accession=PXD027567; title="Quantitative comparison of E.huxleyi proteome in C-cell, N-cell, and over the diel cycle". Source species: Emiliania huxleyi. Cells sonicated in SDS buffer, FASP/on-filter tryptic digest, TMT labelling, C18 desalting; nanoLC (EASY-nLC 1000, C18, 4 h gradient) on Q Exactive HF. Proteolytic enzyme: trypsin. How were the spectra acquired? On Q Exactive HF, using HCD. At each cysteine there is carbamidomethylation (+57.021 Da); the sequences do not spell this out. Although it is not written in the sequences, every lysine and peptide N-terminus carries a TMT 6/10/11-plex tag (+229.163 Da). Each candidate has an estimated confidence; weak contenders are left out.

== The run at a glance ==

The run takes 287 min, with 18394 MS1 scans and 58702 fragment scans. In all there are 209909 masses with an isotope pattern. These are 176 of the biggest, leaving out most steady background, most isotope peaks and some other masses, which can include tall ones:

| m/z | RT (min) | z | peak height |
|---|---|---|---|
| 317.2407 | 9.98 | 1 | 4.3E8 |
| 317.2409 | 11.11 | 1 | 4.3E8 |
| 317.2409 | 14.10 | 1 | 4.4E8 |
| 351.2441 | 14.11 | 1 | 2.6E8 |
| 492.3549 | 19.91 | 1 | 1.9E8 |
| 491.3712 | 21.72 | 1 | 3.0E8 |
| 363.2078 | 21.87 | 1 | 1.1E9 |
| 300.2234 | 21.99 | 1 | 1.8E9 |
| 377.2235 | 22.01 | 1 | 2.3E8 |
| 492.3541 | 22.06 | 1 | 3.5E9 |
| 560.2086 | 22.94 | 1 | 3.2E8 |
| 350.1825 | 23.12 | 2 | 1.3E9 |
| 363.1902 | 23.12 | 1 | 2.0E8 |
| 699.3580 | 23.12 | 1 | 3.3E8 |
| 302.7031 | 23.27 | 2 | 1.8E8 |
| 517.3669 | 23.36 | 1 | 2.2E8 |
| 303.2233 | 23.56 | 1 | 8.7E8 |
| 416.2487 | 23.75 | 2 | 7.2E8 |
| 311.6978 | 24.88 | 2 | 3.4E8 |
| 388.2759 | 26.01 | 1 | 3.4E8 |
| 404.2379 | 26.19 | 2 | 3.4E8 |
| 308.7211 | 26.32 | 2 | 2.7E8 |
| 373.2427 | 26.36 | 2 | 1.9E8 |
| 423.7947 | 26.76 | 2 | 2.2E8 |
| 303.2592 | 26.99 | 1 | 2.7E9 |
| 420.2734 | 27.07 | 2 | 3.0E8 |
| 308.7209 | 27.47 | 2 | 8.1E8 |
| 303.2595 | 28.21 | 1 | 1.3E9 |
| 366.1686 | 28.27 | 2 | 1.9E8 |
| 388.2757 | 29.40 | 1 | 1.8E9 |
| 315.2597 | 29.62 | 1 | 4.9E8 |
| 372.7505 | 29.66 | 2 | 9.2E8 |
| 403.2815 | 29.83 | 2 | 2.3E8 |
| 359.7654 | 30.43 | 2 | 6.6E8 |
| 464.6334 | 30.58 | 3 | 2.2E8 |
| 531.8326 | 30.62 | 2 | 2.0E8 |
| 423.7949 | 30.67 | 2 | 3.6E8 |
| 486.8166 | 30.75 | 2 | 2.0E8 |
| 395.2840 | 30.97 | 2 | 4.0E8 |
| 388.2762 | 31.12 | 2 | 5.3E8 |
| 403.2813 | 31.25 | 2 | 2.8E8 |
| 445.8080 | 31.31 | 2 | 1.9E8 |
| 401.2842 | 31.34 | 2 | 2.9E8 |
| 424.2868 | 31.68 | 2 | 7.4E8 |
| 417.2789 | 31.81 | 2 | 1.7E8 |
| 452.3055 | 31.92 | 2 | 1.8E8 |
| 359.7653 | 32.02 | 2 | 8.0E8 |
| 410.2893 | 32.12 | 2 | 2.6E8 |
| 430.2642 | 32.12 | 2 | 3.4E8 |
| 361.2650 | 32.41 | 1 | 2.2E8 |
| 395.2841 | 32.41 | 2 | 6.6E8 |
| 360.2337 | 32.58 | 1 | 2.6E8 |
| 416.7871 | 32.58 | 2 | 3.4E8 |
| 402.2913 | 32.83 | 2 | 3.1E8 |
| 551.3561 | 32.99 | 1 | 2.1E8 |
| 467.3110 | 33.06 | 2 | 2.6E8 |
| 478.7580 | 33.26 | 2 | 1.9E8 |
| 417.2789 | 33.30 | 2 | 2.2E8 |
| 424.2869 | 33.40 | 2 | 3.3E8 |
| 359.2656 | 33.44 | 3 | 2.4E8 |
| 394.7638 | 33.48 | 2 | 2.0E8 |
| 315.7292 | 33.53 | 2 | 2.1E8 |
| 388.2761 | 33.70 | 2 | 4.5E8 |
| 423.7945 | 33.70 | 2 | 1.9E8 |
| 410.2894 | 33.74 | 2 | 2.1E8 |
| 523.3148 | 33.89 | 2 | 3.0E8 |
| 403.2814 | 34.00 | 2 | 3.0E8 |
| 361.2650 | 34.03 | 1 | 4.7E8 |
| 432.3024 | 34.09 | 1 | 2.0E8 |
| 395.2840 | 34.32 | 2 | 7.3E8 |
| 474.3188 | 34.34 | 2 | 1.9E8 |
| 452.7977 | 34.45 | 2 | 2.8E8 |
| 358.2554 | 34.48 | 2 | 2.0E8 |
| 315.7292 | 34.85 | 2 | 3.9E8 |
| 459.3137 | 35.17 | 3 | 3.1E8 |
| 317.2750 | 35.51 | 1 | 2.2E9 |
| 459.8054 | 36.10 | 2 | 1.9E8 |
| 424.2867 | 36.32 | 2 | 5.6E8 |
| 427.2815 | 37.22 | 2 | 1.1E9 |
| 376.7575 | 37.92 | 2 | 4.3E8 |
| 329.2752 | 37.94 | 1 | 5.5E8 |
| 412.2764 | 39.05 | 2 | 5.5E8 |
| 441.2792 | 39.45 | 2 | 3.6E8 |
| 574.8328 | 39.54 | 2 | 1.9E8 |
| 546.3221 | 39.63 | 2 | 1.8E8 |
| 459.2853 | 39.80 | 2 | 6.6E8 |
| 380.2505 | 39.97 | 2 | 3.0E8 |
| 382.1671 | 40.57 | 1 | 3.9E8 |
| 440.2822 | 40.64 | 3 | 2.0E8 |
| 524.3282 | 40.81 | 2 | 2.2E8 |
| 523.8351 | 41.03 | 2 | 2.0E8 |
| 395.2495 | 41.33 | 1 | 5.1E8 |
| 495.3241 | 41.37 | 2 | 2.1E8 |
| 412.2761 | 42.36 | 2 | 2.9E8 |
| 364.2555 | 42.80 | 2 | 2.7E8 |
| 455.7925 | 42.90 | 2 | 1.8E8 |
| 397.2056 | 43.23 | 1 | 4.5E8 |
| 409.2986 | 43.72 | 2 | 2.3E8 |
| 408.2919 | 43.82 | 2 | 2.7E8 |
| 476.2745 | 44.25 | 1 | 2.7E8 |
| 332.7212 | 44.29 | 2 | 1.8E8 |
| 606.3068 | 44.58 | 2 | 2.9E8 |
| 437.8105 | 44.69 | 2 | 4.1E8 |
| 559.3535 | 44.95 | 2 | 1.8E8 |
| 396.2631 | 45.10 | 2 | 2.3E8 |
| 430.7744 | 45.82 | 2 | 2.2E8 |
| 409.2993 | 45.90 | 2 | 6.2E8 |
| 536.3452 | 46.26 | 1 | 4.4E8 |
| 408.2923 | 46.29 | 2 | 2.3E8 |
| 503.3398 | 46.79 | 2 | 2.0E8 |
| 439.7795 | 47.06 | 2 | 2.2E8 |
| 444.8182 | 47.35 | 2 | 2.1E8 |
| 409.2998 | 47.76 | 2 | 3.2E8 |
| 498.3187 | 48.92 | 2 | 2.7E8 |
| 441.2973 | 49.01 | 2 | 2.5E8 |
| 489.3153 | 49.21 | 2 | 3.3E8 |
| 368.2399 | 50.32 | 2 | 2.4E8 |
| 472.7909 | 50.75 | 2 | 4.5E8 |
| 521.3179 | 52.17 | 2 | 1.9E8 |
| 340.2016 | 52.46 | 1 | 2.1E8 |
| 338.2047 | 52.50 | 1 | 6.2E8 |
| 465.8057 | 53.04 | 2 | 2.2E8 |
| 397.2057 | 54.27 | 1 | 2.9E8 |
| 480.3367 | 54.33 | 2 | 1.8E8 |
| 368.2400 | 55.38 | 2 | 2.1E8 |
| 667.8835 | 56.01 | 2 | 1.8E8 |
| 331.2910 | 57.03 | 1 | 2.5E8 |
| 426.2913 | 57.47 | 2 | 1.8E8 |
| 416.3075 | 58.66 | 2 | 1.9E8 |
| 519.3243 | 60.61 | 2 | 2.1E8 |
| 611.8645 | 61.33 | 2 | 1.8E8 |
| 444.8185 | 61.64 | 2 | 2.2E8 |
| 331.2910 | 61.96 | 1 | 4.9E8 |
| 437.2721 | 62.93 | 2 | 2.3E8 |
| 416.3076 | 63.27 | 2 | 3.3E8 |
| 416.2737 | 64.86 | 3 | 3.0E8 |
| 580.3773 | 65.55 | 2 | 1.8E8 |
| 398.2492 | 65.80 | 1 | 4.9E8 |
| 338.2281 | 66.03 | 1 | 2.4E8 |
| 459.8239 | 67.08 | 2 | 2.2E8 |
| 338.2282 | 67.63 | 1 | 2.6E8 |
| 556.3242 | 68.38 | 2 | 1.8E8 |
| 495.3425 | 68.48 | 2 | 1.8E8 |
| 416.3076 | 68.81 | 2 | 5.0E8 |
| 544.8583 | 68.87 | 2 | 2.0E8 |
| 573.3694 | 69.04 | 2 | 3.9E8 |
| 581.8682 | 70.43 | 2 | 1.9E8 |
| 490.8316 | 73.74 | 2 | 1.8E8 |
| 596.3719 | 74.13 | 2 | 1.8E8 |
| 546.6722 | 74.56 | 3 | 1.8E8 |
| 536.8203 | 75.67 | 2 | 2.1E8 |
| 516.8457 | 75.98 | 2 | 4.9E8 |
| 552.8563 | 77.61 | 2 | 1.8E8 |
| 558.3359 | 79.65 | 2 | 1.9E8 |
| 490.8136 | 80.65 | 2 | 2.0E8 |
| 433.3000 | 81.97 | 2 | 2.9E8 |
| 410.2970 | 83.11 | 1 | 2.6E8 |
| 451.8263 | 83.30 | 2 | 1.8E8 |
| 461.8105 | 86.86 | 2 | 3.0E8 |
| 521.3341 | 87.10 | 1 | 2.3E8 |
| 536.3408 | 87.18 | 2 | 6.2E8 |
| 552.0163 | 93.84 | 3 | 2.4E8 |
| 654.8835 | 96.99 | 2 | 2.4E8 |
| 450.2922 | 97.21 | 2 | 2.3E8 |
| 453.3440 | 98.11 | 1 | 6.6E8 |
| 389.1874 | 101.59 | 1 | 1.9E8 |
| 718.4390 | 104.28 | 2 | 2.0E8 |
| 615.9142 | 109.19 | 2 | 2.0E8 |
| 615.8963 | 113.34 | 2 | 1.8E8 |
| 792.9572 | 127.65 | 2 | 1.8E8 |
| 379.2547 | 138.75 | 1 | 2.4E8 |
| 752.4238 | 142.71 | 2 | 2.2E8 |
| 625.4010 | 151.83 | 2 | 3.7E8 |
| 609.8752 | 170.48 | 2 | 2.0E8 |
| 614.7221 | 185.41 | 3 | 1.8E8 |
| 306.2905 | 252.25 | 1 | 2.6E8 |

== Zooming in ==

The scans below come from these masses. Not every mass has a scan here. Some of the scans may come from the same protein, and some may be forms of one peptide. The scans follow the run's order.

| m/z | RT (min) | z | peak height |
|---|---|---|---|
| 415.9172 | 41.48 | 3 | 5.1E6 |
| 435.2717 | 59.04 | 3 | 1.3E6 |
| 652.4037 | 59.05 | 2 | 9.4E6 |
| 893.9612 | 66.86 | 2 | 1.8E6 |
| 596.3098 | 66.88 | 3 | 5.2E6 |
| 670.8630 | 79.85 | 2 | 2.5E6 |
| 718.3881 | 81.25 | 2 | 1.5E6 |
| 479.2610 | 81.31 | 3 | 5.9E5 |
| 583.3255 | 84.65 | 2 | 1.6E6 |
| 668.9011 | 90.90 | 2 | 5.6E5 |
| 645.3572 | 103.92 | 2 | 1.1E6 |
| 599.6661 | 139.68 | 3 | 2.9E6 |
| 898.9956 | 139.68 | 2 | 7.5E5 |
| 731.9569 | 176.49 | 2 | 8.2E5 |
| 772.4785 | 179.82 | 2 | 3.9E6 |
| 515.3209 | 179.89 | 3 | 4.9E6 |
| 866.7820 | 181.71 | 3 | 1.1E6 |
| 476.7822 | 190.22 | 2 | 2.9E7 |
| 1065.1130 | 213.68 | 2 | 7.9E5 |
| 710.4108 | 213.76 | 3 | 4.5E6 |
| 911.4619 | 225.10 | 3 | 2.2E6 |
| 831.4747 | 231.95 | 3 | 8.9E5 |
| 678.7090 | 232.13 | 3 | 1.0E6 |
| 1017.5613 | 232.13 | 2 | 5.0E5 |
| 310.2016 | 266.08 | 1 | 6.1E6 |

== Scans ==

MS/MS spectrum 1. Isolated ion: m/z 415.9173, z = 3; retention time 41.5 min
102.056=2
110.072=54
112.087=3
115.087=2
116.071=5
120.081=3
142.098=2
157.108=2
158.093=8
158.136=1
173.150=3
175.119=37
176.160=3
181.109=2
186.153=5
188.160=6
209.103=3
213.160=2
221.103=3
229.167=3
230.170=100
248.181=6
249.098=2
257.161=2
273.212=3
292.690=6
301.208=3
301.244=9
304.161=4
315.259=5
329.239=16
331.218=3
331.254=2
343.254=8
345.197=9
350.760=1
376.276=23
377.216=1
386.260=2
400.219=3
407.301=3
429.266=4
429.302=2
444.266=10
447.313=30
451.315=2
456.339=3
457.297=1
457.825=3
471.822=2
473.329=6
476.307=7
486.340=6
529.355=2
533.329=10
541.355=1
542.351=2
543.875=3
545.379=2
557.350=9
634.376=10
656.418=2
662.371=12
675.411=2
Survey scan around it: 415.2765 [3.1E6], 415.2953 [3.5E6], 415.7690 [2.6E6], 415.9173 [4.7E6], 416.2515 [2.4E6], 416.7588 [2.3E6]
Rank 1: VFGEHAK
Probability correct: 0.99
Source protein: Nodulation protein E (EHUX00137_LOCUS31469, A0A7S3T3E7)
Interpreted peaks: y1 376.276, y2 447.313, y3^2 292.690, b1 329.239, b2 476.307, b3 533.329, b4 662.371, b5^2 400.219, y2-H2O 429.302, a1 301.244, a4 634.376, Imm-E 102.056, Imm-H 110.072, Imm-F 120.081, tag ion 230.170

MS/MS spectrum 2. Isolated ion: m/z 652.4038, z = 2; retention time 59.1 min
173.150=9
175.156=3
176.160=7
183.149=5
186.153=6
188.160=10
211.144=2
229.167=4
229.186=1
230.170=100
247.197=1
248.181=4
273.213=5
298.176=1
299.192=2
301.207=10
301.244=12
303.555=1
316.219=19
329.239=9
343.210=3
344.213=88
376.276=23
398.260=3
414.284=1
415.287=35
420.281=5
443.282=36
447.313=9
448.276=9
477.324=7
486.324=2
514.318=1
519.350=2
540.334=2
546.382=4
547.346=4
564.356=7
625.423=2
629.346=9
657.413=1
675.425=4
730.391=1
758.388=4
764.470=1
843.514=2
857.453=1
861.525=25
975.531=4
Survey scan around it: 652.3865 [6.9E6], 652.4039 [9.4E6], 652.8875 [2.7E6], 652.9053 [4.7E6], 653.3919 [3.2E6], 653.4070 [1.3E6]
Rank 1: NVPISSTK
Probability correct: 0.99
Source protein: Nodulation protein E (EHUX00137_LOCUS31469, A0A7S3T3E7)
Interpreted peaks: y1 376.276, y2 477.324, y3 564.356, y5 764.470, y6 861.525, b1 344.213, b2 443.282, b3 540.334, y6-H2O 843.514, a1 316.219, a2 415.287, int. PI-CO 183.149, int. PI 211.144, int. PIS 298.176, tag ion 230.170
Further peaks fit a co-eluting peptide: VNADEVAK [z=2] - y2 447.313, b3 514.318, y3 546.382, b4 629.346, y4 675.425, b5 758.388, b6 857.453, y7 975.531

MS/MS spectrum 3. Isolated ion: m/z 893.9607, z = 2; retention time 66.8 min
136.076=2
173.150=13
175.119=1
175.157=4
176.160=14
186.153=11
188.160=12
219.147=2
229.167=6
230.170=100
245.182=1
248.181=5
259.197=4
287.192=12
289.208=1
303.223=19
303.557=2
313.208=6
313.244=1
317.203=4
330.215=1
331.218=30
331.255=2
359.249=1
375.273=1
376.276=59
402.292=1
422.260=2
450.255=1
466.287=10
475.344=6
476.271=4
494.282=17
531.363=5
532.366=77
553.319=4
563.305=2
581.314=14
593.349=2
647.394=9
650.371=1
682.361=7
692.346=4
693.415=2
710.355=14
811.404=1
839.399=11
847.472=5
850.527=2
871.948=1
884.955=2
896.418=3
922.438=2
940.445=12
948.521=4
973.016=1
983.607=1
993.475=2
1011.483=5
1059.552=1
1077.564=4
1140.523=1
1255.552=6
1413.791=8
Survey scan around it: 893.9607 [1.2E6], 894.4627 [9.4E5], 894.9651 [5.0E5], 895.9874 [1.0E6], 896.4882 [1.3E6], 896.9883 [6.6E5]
Rank 1: TYSEETAEDGVK
Probability correct: 0.99
Source protein: Proteasome subunit alpha type (EHUX00137_LOCUS38281, A0A7S3WY69)
Interpreted peaks: y1 376.276, y2 475.344, y3 532.366, y4 647.394, y6 847.472, y7 948.521, y8 1077.564, b1 331.218, b2 494.282, b3 581.314, b4 710.355, b5 839.399, b6 940.445, b7 1011.483, b8 1140.523, b9 1255.552, y1-NH3 359.249, y8-H2O 1059.552, b2-H2O 476.271, b3-H2O 563.305, b4-H2O 692.346, b6-H2O 922.438, b7-H2O 993.475, a1 303.223, a2 466.287, a3 553.319, a4 682.361, a5 811.404, prec-H2O^2 884.955, Imm-Y 136.076, tag ion 230.170

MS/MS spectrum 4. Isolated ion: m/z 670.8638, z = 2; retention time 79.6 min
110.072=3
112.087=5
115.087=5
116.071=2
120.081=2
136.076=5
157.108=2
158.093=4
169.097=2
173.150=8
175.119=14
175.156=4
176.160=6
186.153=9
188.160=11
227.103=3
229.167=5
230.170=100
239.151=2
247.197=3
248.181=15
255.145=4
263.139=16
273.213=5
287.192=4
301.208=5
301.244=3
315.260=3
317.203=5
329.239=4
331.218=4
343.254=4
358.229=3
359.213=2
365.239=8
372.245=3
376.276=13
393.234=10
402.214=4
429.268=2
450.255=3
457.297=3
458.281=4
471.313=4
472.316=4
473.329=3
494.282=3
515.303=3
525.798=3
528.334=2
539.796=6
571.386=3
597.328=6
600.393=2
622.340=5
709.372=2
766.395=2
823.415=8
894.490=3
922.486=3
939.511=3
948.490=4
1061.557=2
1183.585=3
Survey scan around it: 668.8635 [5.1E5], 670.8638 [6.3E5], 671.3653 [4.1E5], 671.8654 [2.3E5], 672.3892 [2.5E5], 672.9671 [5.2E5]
Rank 1: YTQSGGVRPF
Probability correct: 0.99
Source protein: Proteasome subunit alpha type (EHUX00137_LOCUS38281, A0A7S3WY69)
Interpreted peaks: y2 263.139, y9 948.490, b1 393.234, b2 494.282, b3 622.340, b4 709.372, b5 766.395, b6 823.415, b7 922.486, b8^2 539.796, y3-NH3 402.214, b8-NH3 1061.557, a1 365.239, a7 894.490, Imm-R-NH3 112.087, Imm-F 120.081, Imm-Y 136.076, tag ion 230.170

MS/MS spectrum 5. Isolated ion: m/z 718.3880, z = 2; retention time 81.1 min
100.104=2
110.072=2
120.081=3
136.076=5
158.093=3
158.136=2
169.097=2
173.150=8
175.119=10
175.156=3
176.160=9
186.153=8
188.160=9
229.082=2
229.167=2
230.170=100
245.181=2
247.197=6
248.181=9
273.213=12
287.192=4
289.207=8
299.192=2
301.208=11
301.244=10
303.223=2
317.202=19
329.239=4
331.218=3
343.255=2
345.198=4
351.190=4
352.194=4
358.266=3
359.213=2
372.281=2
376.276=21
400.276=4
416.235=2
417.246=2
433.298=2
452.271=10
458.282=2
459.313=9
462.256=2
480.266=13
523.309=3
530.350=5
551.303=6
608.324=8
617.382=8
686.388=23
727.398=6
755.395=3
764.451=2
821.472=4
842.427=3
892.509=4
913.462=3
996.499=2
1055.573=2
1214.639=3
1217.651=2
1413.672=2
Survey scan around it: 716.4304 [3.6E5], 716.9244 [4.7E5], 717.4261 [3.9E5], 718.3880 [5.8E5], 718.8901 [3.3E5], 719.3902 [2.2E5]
Rank 1: SYAGFSAM[Oxidation]K
Probability correct: 0.99
Source protein: Nodulation protein E (EHUX00137_LOCUS31469, A0A7S3T3E7)
Interpreted peaks: y1 376.276, y2 523.309, b1 317.202, b2 480.266, b3 551.303, b4 608.324, b5 755.395, b6 842.427, b7 913.462, y1-H2O 358.266, y2-CH4SO 459.313, y3-CH4SO 530.350, y4-CH4SO 617.382, y5-CH4SO 764.451, y6-CH4SO 821.472, y7-CH4SO 892.509, y8-CH4SO 1055.573, b2-H2O 462.256, b8-CH4SO 996.499, a1 289.207, a2 452.271, a5 727.398, prec-CH4SO^2 686.388, Imm-F 120.081, Imm-Y 136.076, tag ion 230.170

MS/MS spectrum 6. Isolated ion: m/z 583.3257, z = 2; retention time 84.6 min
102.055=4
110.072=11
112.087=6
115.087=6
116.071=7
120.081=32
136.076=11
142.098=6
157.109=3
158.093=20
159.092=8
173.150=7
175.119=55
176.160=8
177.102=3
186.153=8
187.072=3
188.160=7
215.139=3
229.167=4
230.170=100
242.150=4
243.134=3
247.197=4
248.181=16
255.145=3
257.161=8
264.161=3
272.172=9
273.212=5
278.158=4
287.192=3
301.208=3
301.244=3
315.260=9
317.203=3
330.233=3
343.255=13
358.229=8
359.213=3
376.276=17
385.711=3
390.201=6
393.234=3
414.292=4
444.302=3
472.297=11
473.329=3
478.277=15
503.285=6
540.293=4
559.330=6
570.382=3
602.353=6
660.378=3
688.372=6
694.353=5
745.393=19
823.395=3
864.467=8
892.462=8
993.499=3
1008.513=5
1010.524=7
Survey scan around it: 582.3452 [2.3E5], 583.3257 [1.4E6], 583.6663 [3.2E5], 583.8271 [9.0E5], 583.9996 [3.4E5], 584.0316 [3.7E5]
Rank 1: LESEGFVR
Probability correct: 0.99
Source protein: Uncharacterized protein (EMIHUDRAFT_222113, R1G5G3)
Interpreted peaks: y1 175.119, y4 478.277, y6 694.353, y7 823.395, b1 343.255, b2 472.297, b3 559.330, b4 688.372, b5 745.393, b6 892.462, y1-H2O 157.109, y1-NH3 158.093, y2-NH3 257.161, a1 315.260, a2 444.302, a4 660.378, a6 864.467, Imm-E 102.055, Imm-R-NH3 112.087, Imm-F 120.081, tag ion 230.170

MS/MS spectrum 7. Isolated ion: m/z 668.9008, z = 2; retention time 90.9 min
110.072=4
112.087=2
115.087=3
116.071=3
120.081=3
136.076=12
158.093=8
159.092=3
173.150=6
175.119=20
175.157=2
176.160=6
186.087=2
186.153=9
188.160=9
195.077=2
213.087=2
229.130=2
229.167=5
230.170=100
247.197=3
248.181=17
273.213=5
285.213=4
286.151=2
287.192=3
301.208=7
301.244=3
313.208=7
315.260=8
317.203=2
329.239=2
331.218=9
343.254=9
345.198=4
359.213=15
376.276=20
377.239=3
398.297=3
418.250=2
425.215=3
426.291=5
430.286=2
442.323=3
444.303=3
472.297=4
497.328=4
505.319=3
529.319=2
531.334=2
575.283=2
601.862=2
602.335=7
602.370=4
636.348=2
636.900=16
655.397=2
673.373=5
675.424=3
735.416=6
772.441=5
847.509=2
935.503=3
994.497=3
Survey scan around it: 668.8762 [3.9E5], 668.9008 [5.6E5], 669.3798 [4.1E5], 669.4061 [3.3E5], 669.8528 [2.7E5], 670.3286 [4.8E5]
Rank 1: M[Oxidation]LATGLEK
Probability correct: 0.60
Next best: LHSPLATGGVR (0.05); AM[Oxidation]TLLGEK (0.05)
The fragments do not clearly separate these candidates.
Source protein: Uncharacterized protein (EMIHUDRAFT_420512, R1DJZ7), if the peptide is right
Interpreted peaks for the first candidate: y1 376.276, y2 505.319, y4 675.424, y6 847.509, b2-CH4SO 426.291, b3-CH4SO 497.328, b5-CH4SO 655.397, prec-CH4SO^2 636.900, tag ion 230.170

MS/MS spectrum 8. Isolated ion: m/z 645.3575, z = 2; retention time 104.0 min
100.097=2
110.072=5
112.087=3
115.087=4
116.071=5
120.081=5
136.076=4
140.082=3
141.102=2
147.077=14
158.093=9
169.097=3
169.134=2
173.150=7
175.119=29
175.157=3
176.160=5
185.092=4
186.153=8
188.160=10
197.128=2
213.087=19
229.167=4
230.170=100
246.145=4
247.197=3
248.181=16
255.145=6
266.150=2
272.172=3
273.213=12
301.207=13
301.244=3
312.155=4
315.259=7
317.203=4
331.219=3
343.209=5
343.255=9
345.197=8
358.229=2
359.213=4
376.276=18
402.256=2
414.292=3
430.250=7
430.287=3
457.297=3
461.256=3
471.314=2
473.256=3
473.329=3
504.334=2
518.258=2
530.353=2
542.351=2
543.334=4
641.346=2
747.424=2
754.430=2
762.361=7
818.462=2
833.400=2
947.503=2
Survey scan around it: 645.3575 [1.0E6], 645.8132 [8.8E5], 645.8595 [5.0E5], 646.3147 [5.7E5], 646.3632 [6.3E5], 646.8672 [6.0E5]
Rank 1: AELFGAEAPR
Probability correct: 0.99
Source protein: Uncharacterized protein (EMIHUDRAFT_209435, R1C831)
Interpreted peaks: y1 175.119, y2 272.172, y3 343.209, b1 301.207, b2 430.250, b3 543.334, b5 747.424, b6 818.462, b7 947.503, y1-NH3 158.093, y2-NH3 255.145, a1 273.213, a2 402.256, Imm-R-NH3 112.087, Imm-F 120.081, tag ion 230.170

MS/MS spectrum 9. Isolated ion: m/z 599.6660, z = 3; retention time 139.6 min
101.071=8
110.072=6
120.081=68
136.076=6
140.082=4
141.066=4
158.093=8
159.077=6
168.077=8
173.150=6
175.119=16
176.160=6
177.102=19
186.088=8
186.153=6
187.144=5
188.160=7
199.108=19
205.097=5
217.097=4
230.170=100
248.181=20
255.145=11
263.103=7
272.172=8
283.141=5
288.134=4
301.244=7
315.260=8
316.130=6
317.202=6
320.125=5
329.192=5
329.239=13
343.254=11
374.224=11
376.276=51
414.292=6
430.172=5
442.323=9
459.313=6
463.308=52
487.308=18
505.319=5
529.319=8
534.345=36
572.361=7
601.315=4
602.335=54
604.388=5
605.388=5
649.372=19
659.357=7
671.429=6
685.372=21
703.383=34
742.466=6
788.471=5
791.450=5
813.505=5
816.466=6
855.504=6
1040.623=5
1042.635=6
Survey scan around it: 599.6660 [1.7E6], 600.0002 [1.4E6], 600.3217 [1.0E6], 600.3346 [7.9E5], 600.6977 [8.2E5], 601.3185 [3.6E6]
Rank 1: SGIDTIQGFDASK
Probability correct: 0.99
Source protein: Nodulation protein E (EHUX00137_LOCUS31469, A0A7S3T3E7)
Interpreted peaks: y1 376.276, y2 463.308, y3 534.345, y4 649.372, b1 317.202, b2 374.224, b3 487.308, b4 602.335, b5 703.383, b6 816.466, b5-H2O 685.372, a3 459.313, a6 788.471, int. AS-H2O 141.066, int. QG-CO 158.093, int. AS 159.077, int. GF-CO 177.102, int. QG 186.088, int. GF 205.097, int. FD 263.103, int. GFD 320.125, Imm-Q 101.071, Imm-F 120.081, tag ion 230.170

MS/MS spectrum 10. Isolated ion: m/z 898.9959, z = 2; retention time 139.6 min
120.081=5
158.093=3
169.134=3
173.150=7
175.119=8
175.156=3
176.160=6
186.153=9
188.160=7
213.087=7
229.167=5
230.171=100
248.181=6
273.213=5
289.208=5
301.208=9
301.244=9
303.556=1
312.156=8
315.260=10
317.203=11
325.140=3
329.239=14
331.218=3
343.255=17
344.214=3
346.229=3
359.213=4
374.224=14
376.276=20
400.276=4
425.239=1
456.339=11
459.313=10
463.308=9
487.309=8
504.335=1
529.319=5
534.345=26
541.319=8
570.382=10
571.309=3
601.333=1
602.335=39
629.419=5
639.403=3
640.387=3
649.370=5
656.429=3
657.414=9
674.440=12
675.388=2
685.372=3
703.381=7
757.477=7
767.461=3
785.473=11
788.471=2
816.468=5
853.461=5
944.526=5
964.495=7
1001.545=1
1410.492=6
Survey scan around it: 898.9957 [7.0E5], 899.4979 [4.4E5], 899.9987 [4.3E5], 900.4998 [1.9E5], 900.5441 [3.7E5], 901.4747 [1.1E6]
The same neutral mass as scan 9, at another charge and at about the same time. Shared peaks include that scan's b3, b4, b5, b6, y1, y2, y3 and y4.
Rank 1: SGIDTIQGFDASK
Probability correct: 0.99
Source protein: Nodulation protein E (EHUX00137_LOCUS31469, A0A7S3T3E7)
Interpreted peaks: y1 376.276, y2 463.308, y3 534.345, y4 649.370, y6 853.461, b1 317.203, b2 374.224, b3 487.309, b4 602.335, b5 703.381, b6 816.468, b7 944.526, b8 1001.545, y7-NH3 964.495, b5-H2O 685.372, a1 289.208, a2 346.229, a3 459.313, a5 675.388, a6 788.471, Imm-F 120.081, tag ion 230.171

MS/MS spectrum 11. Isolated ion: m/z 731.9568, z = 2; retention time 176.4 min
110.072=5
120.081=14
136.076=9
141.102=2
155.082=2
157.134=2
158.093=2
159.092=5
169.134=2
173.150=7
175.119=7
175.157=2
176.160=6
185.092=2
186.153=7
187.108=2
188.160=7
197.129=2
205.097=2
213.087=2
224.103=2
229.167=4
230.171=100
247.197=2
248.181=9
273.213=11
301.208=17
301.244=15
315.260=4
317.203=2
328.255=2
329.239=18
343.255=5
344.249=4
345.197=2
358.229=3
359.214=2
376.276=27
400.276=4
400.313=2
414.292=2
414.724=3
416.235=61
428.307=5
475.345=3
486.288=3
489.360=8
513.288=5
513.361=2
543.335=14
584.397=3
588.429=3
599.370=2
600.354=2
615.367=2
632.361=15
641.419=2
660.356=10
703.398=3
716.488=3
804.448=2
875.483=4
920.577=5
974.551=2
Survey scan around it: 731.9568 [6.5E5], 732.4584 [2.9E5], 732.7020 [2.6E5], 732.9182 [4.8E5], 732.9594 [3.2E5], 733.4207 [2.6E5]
Rank 1: VVDGFGAVLK
Probability correct: 0.99
Source protein: Uncharacterized protein (EMIHUDRAFT_222113, R1G5G3)
Interpreted peaks: y1 376.276, y2 489.360, y3 588.429, y5 716.488, y7 920.577, b1 329.239, b2 428.307, b3 543.335, b4 600.354, b6 804.448, b7 875.483, b8 974.551, a1 301.244, a2 400.313, Imm-F 120.081, tag ion 230.171

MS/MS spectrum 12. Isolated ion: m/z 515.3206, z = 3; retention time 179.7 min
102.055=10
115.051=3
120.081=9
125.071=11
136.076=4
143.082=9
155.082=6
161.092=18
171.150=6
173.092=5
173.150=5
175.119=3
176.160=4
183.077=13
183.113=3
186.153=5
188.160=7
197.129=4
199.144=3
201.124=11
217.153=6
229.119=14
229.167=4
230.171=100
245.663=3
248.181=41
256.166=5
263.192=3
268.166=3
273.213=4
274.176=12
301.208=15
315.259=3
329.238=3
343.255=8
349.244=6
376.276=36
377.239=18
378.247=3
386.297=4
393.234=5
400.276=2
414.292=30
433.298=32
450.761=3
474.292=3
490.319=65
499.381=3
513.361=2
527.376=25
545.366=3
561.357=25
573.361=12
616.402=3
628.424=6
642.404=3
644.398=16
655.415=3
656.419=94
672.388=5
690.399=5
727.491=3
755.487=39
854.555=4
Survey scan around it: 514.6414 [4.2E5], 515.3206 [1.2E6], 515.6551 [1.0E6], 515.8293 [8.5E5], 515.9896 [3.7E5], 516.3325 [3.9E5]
Rank 1: ALLEVVEAGGK
Probability correct: 0.99
Source protein: Proteasome subunit alpha type (EHUX00137_LOCUS38281, A0A7S3WY69)
Interpreted peaks: y1 376.276, y2 433.298, y2^2 217.153, y3 490.319, y3^2 245.663, y4 561.357, y5 690.399, b1 301.208, b2 414.292, b3 527.376, b4 656.419, b5 755.487, b6 854.555, y5-H2O 672.388, a1 273.213, a2 386.297, a3 499.381, a4 628.424, a5 727.491, int. GG 115.051, int. VV-CO 171.150, int. VV 199.144, int. EV-CO 201.124, int. EV 229.119, Imm-E 102.055, tag ion 230.171

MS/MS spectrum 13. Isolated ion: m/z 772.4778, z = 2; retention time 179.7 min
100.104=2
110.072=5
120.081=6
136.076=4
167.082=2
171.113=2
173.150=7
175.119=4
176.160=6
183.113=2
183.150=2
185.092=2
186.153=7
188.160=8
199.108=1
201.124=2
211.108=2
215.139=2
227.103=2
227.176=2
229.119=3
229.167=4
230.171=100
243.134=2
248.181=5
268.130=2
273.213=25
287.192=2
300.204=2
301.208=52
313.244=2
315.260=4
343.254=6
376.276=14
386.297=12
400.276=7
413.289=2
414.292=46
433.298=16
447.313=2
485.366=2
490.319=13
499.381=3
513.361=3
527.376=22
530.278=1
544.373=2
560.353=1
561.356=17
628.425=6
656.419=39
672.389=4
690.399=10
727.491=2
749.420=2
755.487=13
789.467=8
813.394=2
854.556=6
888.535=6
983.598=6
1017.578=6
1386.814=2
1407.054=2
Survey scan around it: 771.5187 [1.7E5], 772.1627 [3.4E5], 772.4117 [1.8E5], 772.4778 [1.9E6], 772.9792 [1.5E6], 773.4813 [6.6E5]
The same neutral mass as scan 12, at another charge and at about the same time. The peaks in common include that scan's b4, b5, b6, y1, y2, y3, y4 and y5.
Rank 1: ALLEVVEAGGK
Probability correct: 0.99
Source protein: Proteasome subunit alpha type (EHUX00137_LOCUS38281, A0A7S3WY69)
Interpreted peaks: y1 376.276, y2 433.298, y3 490.319, y4 561.356, y5 690.399, y6 789.467, y7 888.535, y8 1017.578, b1 301.208, b2 414.292, b3 527.376, b4 656.419, b5 755.487, b6 854.556, b7 983.598, y5-H2O 672.389, a1 273.213, a2 386.297, a3 499.381, a4 628.425, a5 727.491, int. EV-CO 201.124, int. EV-H2O 211.108, int. LE-CO 215.139, int. LL 227.176, int. EV 229.119, int. LE 243.134, tag ion 230.171

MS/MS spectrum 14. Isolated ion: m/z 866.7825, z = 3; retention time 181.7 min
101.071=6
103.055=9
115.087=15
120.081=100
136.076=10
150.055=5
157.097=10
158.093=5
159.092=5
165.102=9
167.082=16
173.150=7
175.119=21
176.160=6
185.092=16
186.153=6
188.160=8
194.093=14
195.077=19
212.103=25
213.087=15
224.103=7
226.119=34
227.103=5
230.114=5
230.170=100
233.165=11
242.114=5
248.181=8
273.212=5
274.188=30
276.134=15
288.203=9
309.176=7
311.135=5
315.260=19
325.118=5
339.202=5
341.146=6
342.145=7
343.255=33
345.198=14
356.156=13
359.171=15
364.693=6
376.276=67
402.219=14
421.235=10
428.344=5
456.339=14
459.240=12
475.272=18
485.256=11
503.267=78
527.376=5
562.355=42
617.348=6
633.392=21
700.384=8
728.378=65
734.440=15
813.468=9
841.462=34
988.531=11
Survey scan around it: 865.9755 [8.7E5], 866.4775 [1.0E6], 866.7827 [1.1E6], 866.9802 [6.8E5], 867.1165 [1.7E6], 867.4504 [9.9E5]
Rank 1: DGTPQLFQTEPSGNYTAWK
Probability correct: 0.99
Source protein: Proteasome subunit alpha type (EHUX00137_LOCUS38281, A0A7S3WY69)
Interpreted peaks: y1 376.276, y2 562.355, y3 633.392, y4 734.440, b1 345.198, b2 402.219, b3 503.267, b5 728.378, b6 841.462, b7 988.531, b3-H2O 485.256, a3 475.272, a5 700.384, a6 813.468, int. PS-CO 157.097, int. PS-H2O 167.082, int. PS 185.092, int. QT-H2O 212.103, int. PSG-H2O 224.103, int. PQ 226.119, int. EP 227.103, int. QT 230.114, int. PSG 242.114, int. FQ 276.134, int. PQL 339.202, int. PSGN 356.156, int. TAW 359.171, Imm-Q 101.071, Imm-F 120.081, Imm-Y 136.076, Imm-W 159.092, tag ion 230.170

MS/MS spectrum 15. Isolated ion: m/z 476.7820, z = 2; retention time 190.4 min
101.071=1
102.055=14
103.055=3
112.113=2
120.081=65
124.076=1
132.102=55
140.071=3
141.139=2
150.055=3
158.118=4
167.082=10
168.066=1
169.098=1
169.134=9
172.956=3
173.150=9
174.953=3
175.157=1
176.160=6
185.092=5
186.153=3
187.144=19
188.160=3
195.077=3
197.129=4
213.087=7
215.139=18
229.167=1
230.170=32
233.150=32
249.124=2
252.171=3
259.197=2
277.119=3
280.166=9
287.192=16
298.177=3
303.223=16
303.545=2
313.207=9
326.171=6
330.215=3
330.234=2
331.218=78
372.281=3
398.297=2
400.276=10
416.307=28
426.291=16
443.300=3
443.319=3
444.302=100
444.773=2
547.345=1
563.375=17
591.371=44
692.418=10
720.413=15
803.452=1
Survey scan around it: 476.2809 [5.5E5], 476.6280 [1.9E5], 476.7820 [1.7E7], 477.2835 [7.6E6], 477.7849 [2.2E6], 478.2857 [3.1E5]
Rank 1: no peptide assigned

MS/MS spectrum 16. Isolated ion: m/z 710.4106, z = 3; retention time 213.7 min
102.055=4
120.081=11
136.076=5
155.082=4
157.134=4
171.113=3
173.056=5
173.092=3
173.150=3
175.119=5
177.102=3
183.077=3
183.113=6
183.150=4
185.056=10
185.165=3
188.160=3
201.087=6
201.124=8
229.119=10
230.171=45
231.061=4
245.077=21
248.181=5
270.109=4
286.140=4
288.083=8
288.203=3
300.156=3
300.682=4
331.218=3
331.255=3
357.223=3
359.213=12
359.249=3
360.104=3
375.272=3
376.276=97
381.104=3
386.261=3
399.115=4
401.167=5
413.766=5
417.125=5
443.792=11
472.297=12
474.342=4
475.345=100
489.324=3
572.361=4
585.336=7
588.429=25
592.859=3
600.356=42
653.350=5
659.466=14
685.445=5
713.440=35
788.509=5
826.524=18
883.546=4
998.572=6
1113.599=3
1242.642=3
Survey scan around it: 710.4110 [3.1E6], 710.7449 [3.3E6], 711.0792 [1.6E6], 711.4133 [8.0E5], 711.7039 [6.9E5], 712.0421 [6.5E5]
Rank 1: ELQLLGDDEVEAIVK
Probability correct: 0.99
Source protein: Proteasome subunit alpha type (EHUX00137_LOCUS38281, A0A7S3WY69)
Interpreted peaks: y1 376.276, y2 475.345, y3 588.429, y4 659.466, y5 788.509, b1 359.213, b2 472.297, b3 600.356, b4 713.440, b5 826.524, b6 883.546, b7 998.572, b8 1113.599, b9 1242.642, y1-NH3 359.249, a1 331.218, a3 572.361, a4 685.445, int. LG 171.113, int. GD 173.056, int. EA-CO 173.092, int. EA-H2O 183.077, int. EA 201.087, int. EV-CO 201.124, int. EV 229.119, int. DD 231.061, int. DE 245.077, int. LGD 286.140, int. GDD 288.083, int. VEA 300.156, int. DDE 360.104, int. LGDD 401.167, int. GDDE 417.125, Imm-E 102.055, tag ion 230.171

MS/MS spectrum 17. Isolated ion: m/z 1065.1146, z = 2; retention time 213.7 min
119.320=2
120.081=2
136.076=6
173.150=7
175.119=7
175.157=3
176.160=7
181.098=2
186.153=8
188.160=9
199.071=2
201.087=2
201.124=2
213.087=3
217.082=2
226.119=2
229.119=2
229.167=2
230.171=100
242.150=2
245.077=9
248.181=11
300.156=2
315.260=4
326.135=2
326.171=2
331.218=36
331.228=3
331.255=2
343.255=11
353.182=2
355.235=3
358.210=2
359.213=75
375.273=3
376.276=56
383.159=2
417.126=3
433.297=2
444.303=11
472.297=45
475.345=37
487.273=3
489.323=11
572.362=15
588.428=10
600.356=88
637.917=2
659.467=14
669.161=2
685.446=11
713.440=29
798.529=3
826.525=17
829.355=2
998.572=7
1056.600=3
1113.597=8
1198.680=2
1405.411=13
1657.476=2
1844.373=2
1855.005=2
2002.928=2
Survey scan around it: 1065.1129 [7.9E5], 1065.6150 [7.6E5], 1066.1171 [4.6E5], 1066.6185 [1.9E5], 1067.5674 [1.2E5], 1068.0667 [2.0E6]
Same neutral mass as scan 16, in a different charge state and at about the same time. The peaks in common include scan 16's b4, b5, b7, b8, y1, y2, y3 and y4.
Rank 1: ELQLLGDDEVEAIVK
Probability correct: 0.99
Source protein: Proteasome subunit alpha type (EHUX00137_LOCUS38281, A0A7S3WY69)
Interpreted peaks: y1 376.276, y2 475.345, y3 588.428, y4 659.467, b1 359.213, b2 472.297, b3 600.356, b4 713.440, b5 826.525, b7 998.572, b8 1113.597, a1 331.218, a2 444.303, a3 572.362, a4 685.446, a5 798.529, prec-NH3^2 1056.600, int. EA 201.087, int. EV-CO 201.124, int. DE-CO 217.082, int. EV 229.119, int. LQ 242.150, int. DE 245.077, int. VEA 300.156, int. LQL 355.235, int. GDDE 417.126, tag ion 230.171

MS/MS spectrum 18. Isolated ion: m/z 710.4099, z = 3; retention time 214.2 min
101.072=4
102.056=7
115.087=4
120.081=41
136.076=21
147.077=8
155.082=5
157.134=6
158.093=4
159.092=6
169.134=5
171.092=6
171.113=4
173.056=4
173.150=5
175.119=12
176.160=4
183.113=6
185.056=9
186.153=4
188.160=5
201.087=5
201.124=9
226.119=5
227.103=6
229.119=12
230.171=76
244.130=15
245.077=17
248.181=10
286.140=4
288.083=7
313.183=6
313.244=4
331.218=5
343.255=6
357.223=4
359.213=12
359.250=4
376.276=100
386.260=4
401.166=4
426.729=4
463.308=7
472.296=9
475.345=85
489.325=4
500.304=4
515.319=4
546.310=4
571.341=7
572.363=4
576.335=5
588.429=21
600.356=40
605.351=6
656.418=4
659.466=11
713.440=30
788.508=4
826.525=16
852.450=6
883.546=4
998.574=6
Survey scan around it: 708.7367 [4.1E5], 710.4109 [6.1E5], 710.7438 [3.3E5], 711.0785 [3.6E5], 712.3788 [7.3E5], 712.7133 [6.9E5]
The same precursor as scan 16. Recurring here: scan 16's b5, b6, b7, y1, y2, y3, y4 and y5.
Rank 1: ELQLLGDDEVEAIVK
Probability correct: 0.99
Source protein: Proteasome subunit alpha type (EHUX00137_LOCUS38281, A0A7S3WY69)
Interpreted peaks: y1 376.276, y2 475.345, y3 588.429, y4 659.466, y5 788.508, b1 359.213, b2 472.296, b3 600.356, b4 713.440, b5 826.525, b6 883.546, b7 998.574, y1-NH3 359.250, y7-NH3^2 500.304, a1 331.218, a3 572.363, int. LG 171.113, int. GD 173.056, int. EA 201.087, int. EV-CO 201.124, int. EV 229.119, int. DE 245.077, int. LGD 286.140, int. GDD 288.083, int. LGDD 401.166, Imm-Q 101.072, Imm-E 102.056, tag ion 230.171

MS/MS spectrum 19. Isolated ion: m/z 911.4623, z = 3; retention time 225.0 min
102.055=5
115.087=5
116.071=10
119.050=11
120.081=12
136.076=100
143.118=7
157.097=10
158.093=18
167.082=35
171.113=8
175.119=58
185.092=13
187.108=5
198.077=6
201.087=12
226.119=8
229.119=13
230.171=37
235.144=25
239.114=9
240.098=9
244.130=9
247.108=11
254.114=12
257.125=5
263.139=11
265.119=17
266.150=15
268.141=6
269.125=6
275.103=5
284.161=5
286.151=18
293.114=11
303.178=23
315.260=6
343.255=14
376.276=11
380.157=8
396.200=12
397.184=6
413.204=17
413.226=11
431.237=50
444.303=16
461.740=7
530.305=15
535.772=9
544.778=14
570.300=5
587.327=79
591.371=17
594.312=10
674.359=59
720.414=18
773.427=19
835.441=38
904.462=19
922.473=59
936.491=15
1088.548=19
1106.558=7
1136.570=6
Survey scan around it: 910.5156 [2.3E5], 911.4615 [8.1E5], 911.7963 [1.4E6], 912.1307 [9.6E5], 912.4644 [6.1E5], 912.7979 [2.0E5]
Rank 1: LTFEDSPSVEYVAEYVSGVQQR
Probability correct: 0.99
Source protein: Proteasome subunit alpha type (EHUX00137_LOCUS38281, A0A7S3WY69)
Interpreted peaks: y1 175.119, y2 303.178, y3 431.237, y4 530.305, y5 587.327, y6 674.359, y7 773.427, y8 936.491, y10 1136.570, b1 343.255, b2 444.303, b3 591.371, b4 720.414, b5 835.441, b6 922.473, b8 1106.558, y1-NH3 158.093, y2-NH3 286.151, y3-H2O 413.226, y5-NH3 570.300, b6-H2O 904.462, b8-H2O 1088.548, a1 315.260, int. VA-CO 143.118, int. GV 157.097, int. SP-H2O 167.082, int. VA 171.113, int. SP 185.092, int. SV 187.108, int. AE 201.087, int. VSG-H2O 226.119, int. VE 229.119, int. YV-CO 235.144, int. VSG 244.130, int. QQ 257.125, int. YV 263.139, int. EY-CO 265.119, int. PSV-H2O 266.150, int. EY-H2O 275.103, int. PSV 284.161, int. EY 293.114, int. PSVE 413.204, Imm-E 102.055, Imm-F 120.081, Imm-Y 136.076, tag ion 230.171

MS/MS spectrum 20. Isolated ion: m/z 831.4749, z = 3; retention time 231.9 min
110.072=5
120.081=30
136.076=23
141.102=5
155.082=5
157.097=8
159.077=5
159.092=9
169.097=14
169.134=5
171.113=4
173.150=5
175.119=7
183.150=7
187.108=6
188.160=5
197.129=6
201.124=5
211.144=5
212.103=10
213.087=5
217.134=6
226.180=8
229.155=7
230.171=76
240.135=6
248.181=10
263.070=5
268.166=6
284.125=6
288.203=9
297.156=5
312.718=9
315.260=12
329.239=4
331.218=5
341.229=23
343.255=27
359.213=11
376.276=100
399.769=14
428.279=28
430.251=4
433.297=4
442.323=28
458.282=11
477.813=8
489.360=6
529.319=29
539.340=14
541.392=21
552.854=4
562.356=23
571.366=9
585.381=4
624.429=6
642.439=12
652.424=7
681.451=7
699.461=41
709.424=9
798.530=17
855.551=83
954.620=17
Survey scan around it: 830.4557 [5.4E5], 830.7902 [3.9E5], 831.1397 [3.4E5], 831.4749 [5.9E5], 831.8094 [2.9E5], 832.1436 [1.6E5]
Rank 1: IVVTGVGVVSALGNGDDFWK at M+1
Probability correct: 0.98
Source protein: Nodulation protein E (EHUX00137_LOCUS31469, A0A7S3T3E7)
Interpreted peaks: y1 376.276, y2 562.356, y3 709.424, b1 343.255, b2 442.323, b3 541.392, b4 642.439, b5 699.461, b6 798.530, b7 855.551, b8 954.620, b4-H2O 624.429, b5-H2O 681.451, a1 315.260, int. GV 157.097, int. TG 159.077, int. VS-H2O 169.097, int. LG 171.113, int. VS 187.108, int. VT 201.124, Imm-F 120.081, Imm-W 159.092, tag ion 230.171

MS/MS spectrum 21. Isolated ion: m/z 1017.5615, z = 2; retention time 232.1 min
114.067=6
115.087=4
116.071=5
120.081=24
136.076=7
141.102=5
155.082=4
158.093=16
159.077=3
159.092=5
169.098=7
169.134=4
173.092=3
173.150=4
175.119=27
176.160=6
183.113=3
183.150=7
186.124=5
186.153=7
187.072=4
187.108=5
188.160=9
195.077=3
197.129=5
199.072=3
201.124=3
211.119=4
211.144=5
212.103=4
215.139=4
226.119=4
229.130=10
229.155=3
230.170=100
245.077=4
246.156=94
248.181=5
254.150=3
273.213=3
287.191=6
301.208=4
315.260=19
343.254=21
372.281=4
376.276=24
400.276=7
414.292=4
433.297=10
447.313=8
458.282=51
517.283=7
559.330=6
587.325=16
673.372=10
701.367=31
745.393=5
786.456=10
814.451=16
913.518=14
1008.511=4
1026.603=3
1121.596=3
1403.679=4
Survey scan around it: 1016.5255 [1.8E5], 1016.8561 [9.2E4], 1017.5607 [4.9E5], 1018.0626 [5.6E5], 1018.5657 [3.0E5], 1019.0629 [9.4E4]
Rank 1: LDENIVLSFAGLTADAR
Probability correct: 0.99
Source protein: Proteasome subunit alpha type (EHUX00137_LOCUS38281, A0A7S3WY69)
Interpreted peaks: y1 175.119, y2 246.156, y10 1008.511, y11 1121.596, b1 343.254, b2 458.282, b3 587.325, b4 701.367, b5 814.451, b6 913.518, b7 1026.603, y1-NH3 158.093, y2-NH3 229.130, a1 315.260, a3 559.330, a4 673.372, a5 786.456, int. TA-H2O 155.082, int. AD-CO 159.077, int. TA 173.092, int. LS-H2O 183.113, int. AD 187.072, int. LT-H2O 197.129, int. LS 201.124, int. LT 215.139, int. DE 245.077, Imm-F 120.081, tag ion 230.170

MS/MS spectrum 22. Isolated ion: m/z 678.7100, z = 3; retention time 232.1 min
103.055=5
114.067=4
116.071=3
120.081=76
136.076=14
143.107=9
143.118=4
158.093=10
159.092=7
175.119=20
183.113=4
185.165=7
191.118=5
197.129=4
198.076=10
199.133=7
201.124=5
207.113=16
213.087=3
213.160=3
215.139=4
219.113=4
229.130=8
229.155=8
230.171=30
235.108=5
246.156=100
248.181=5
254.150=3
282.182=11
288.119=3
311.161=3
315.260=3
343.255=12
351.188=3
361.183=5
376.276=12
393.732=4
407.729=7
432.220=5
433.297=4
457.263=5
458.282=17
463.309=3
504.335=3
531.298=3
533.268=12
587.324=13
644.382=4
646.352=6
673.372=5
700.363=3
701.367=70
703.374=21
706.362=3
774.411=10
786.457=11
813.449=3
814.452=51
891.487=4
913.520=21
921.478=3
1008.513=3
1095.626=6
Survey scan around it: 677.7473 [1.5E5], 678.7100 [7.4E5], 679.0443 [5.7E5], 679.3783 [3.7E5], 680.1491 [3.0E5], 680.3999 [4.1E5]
The same neutral mass as scan 21, at another charge and at about the same time. The peaks in common include scan 21's b2, b3, b4, b5, b6, y1, y2 and y10.
Rank 1: LDENIVLSFAGLTADAR
Probability correct: 0.99
Source protein: Proteasome subunit alpha type (EHUX00137_LOCUS38281, A0A7S3WY69)
Interpreted peaks: y1 175.119, y2 246.156, y3 361.183, y4 432.220, y5 533.268, y6 646.352, y7 703.374, y8 774.411, y9 921.478, y10 1008.513, b1 343.255, b2 458.282, b3 587.324, b4 701.367, b5 814.452, b6 913.520, y1-NH3 158.093, y2-NH3 229.130, b8-H2O 1095.626, a1 315.260, a4 673.372, a5 786.457, int. LS-H2O 183.113, int. IV-CO 185.165, int. FA-CO 191.118, int. LT-H2O 197.129, int. LS 201.124, int. SF-CO 207.113, int. IV 213.160, int. LT 215.139, int. FA 219.113, int. SF 235.108, int. TAD 288.119, Imm-F 120.081, tag ion 230.171

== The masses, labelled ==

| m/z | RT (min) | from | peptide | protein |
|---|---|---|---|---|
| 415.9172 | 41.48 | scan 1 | VFGEHAK | Nodulation protein E (A0A7S3T3E7) |
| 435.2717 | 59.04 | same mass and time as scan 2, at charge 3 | NVPISSTK | Nodulation protein E (A0A7S3T3E7) |
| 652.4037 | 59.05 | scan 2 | NVPISSTK | Nodulation protein E (A0A7S3T3E7) |
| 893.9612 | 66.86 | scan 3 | TYSEETAEDGVK | Proteasome subunit alpha type (A0A7S3WY69) |
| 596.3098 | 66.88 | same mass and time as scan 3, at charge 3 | TYSEETAEDGVK | Proteasome subunit alpha type (A0A7S3WY69) |
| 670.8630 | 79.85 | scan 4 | YTQSGGVRPF | Proteasome subunit alpha type (A0A7S3WY69) |
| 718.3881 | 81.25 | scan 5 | SYAGFSAM[Oxidation]K | Nodulation protein E (A0A7S3T3E7) |
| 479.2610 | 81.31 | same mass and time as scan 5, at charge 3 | SYAGFSAM[Oxidation]K | Nodulation protein E (A0A7S3T3E7) |
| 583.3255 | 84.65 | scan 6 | LESEGFVR | Uncharacterized protein (R1G5G3) |
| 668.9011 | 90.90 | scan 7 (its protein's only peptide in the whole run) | M[Oxidation]LATGLEK (uncertain) | Uncharacterized protein (R1DJZ7), if the peptide is right (rests on one peptide) |
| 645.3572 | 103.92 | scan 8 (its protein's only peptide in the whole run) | AELFGAEAPR | Uncharacterized protein (R1C831) (rests on one peptide) |
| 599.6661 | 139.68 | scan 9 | SGIDTIQGFDASK | Nodulation protein E (A0A7S3T3E7) |
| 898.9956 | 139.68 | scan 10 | SGIDTIQGFDASK | Nodulation protein E (A0A7S3T3E7) |
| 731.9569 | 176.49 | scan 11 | VVDGFGAVLK | Uncharacterized protein (R1G5G3) |
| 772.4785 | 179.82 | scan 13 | ALLEVVEAGGK | Proteasome subunit alpha type (A0A7S3WY69) |
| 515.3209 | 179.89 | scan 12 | ALLEVVEAGGK | Proteasome subunit alpha type (A0A7S3WY69) |
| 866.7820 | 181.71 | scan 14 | DGTPQLFQTEPSGNYTAWK | Proteasome subunit alpha type (A0A7S3WY69) |
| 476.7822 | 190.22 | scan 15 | unknown | - |
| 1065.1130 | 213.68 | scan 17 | ELQLLGDDEVEAIVK | Proteasome subunit alpha type (A0A7S3WY69) |
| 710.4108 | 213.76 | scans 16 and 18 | ELQLLGDDEVEAIVK | Proteasome subunit alpha type (A0A7S3WY69) |
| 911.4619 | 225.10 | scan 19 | LTFEDSPSVEYVAEYVSGVQQR | Proteasome subunit alpha type (A0A7S3WY69) |
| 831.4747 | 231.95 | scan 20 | IVVTGVGVVSALGNGDDFWK at M+1 | Nodulation protein E (A0A7S3T3E7) |
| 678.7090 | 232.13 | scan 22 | LDENIVLSFAGLTADAR | Proteasome subunit alpha type (A0A7S3WY69) |
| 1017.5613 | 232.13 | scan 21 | LDENIVLSFAGLTADAR | Proteasome subunit alpha type (A0A7S3WY69) |
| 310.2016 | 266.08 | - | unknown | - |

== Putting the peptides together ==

- Scans 1, 2, 5, 9, 10 and 20: 5 peptides of Nodulation protein E (EHUX00137_LOCUS31469, A0A7S3T3E7). These scans cover residues 74-93, 100-112, 265-273 and 389-403 of its 481 residues.
- Scans 3, 4, 12, 13, 14, 16, 17, 18, 19, 21 and 22: 7 peptides of Proteasome subunit alpha type (EHUX00137_LOCUS38281, A0A7S3WY69). These scans cover residues 77-93, 108-139, 151-169, 187-198, 203-213 and 225-239 of its 258 residues.
- Scans 6 and 11: 2 peptides of Uncharacterized protein (EMIHUDRAFT_222113, R1G5G3). These scans cover residues 160-167 and 302-311 of its 525 residues.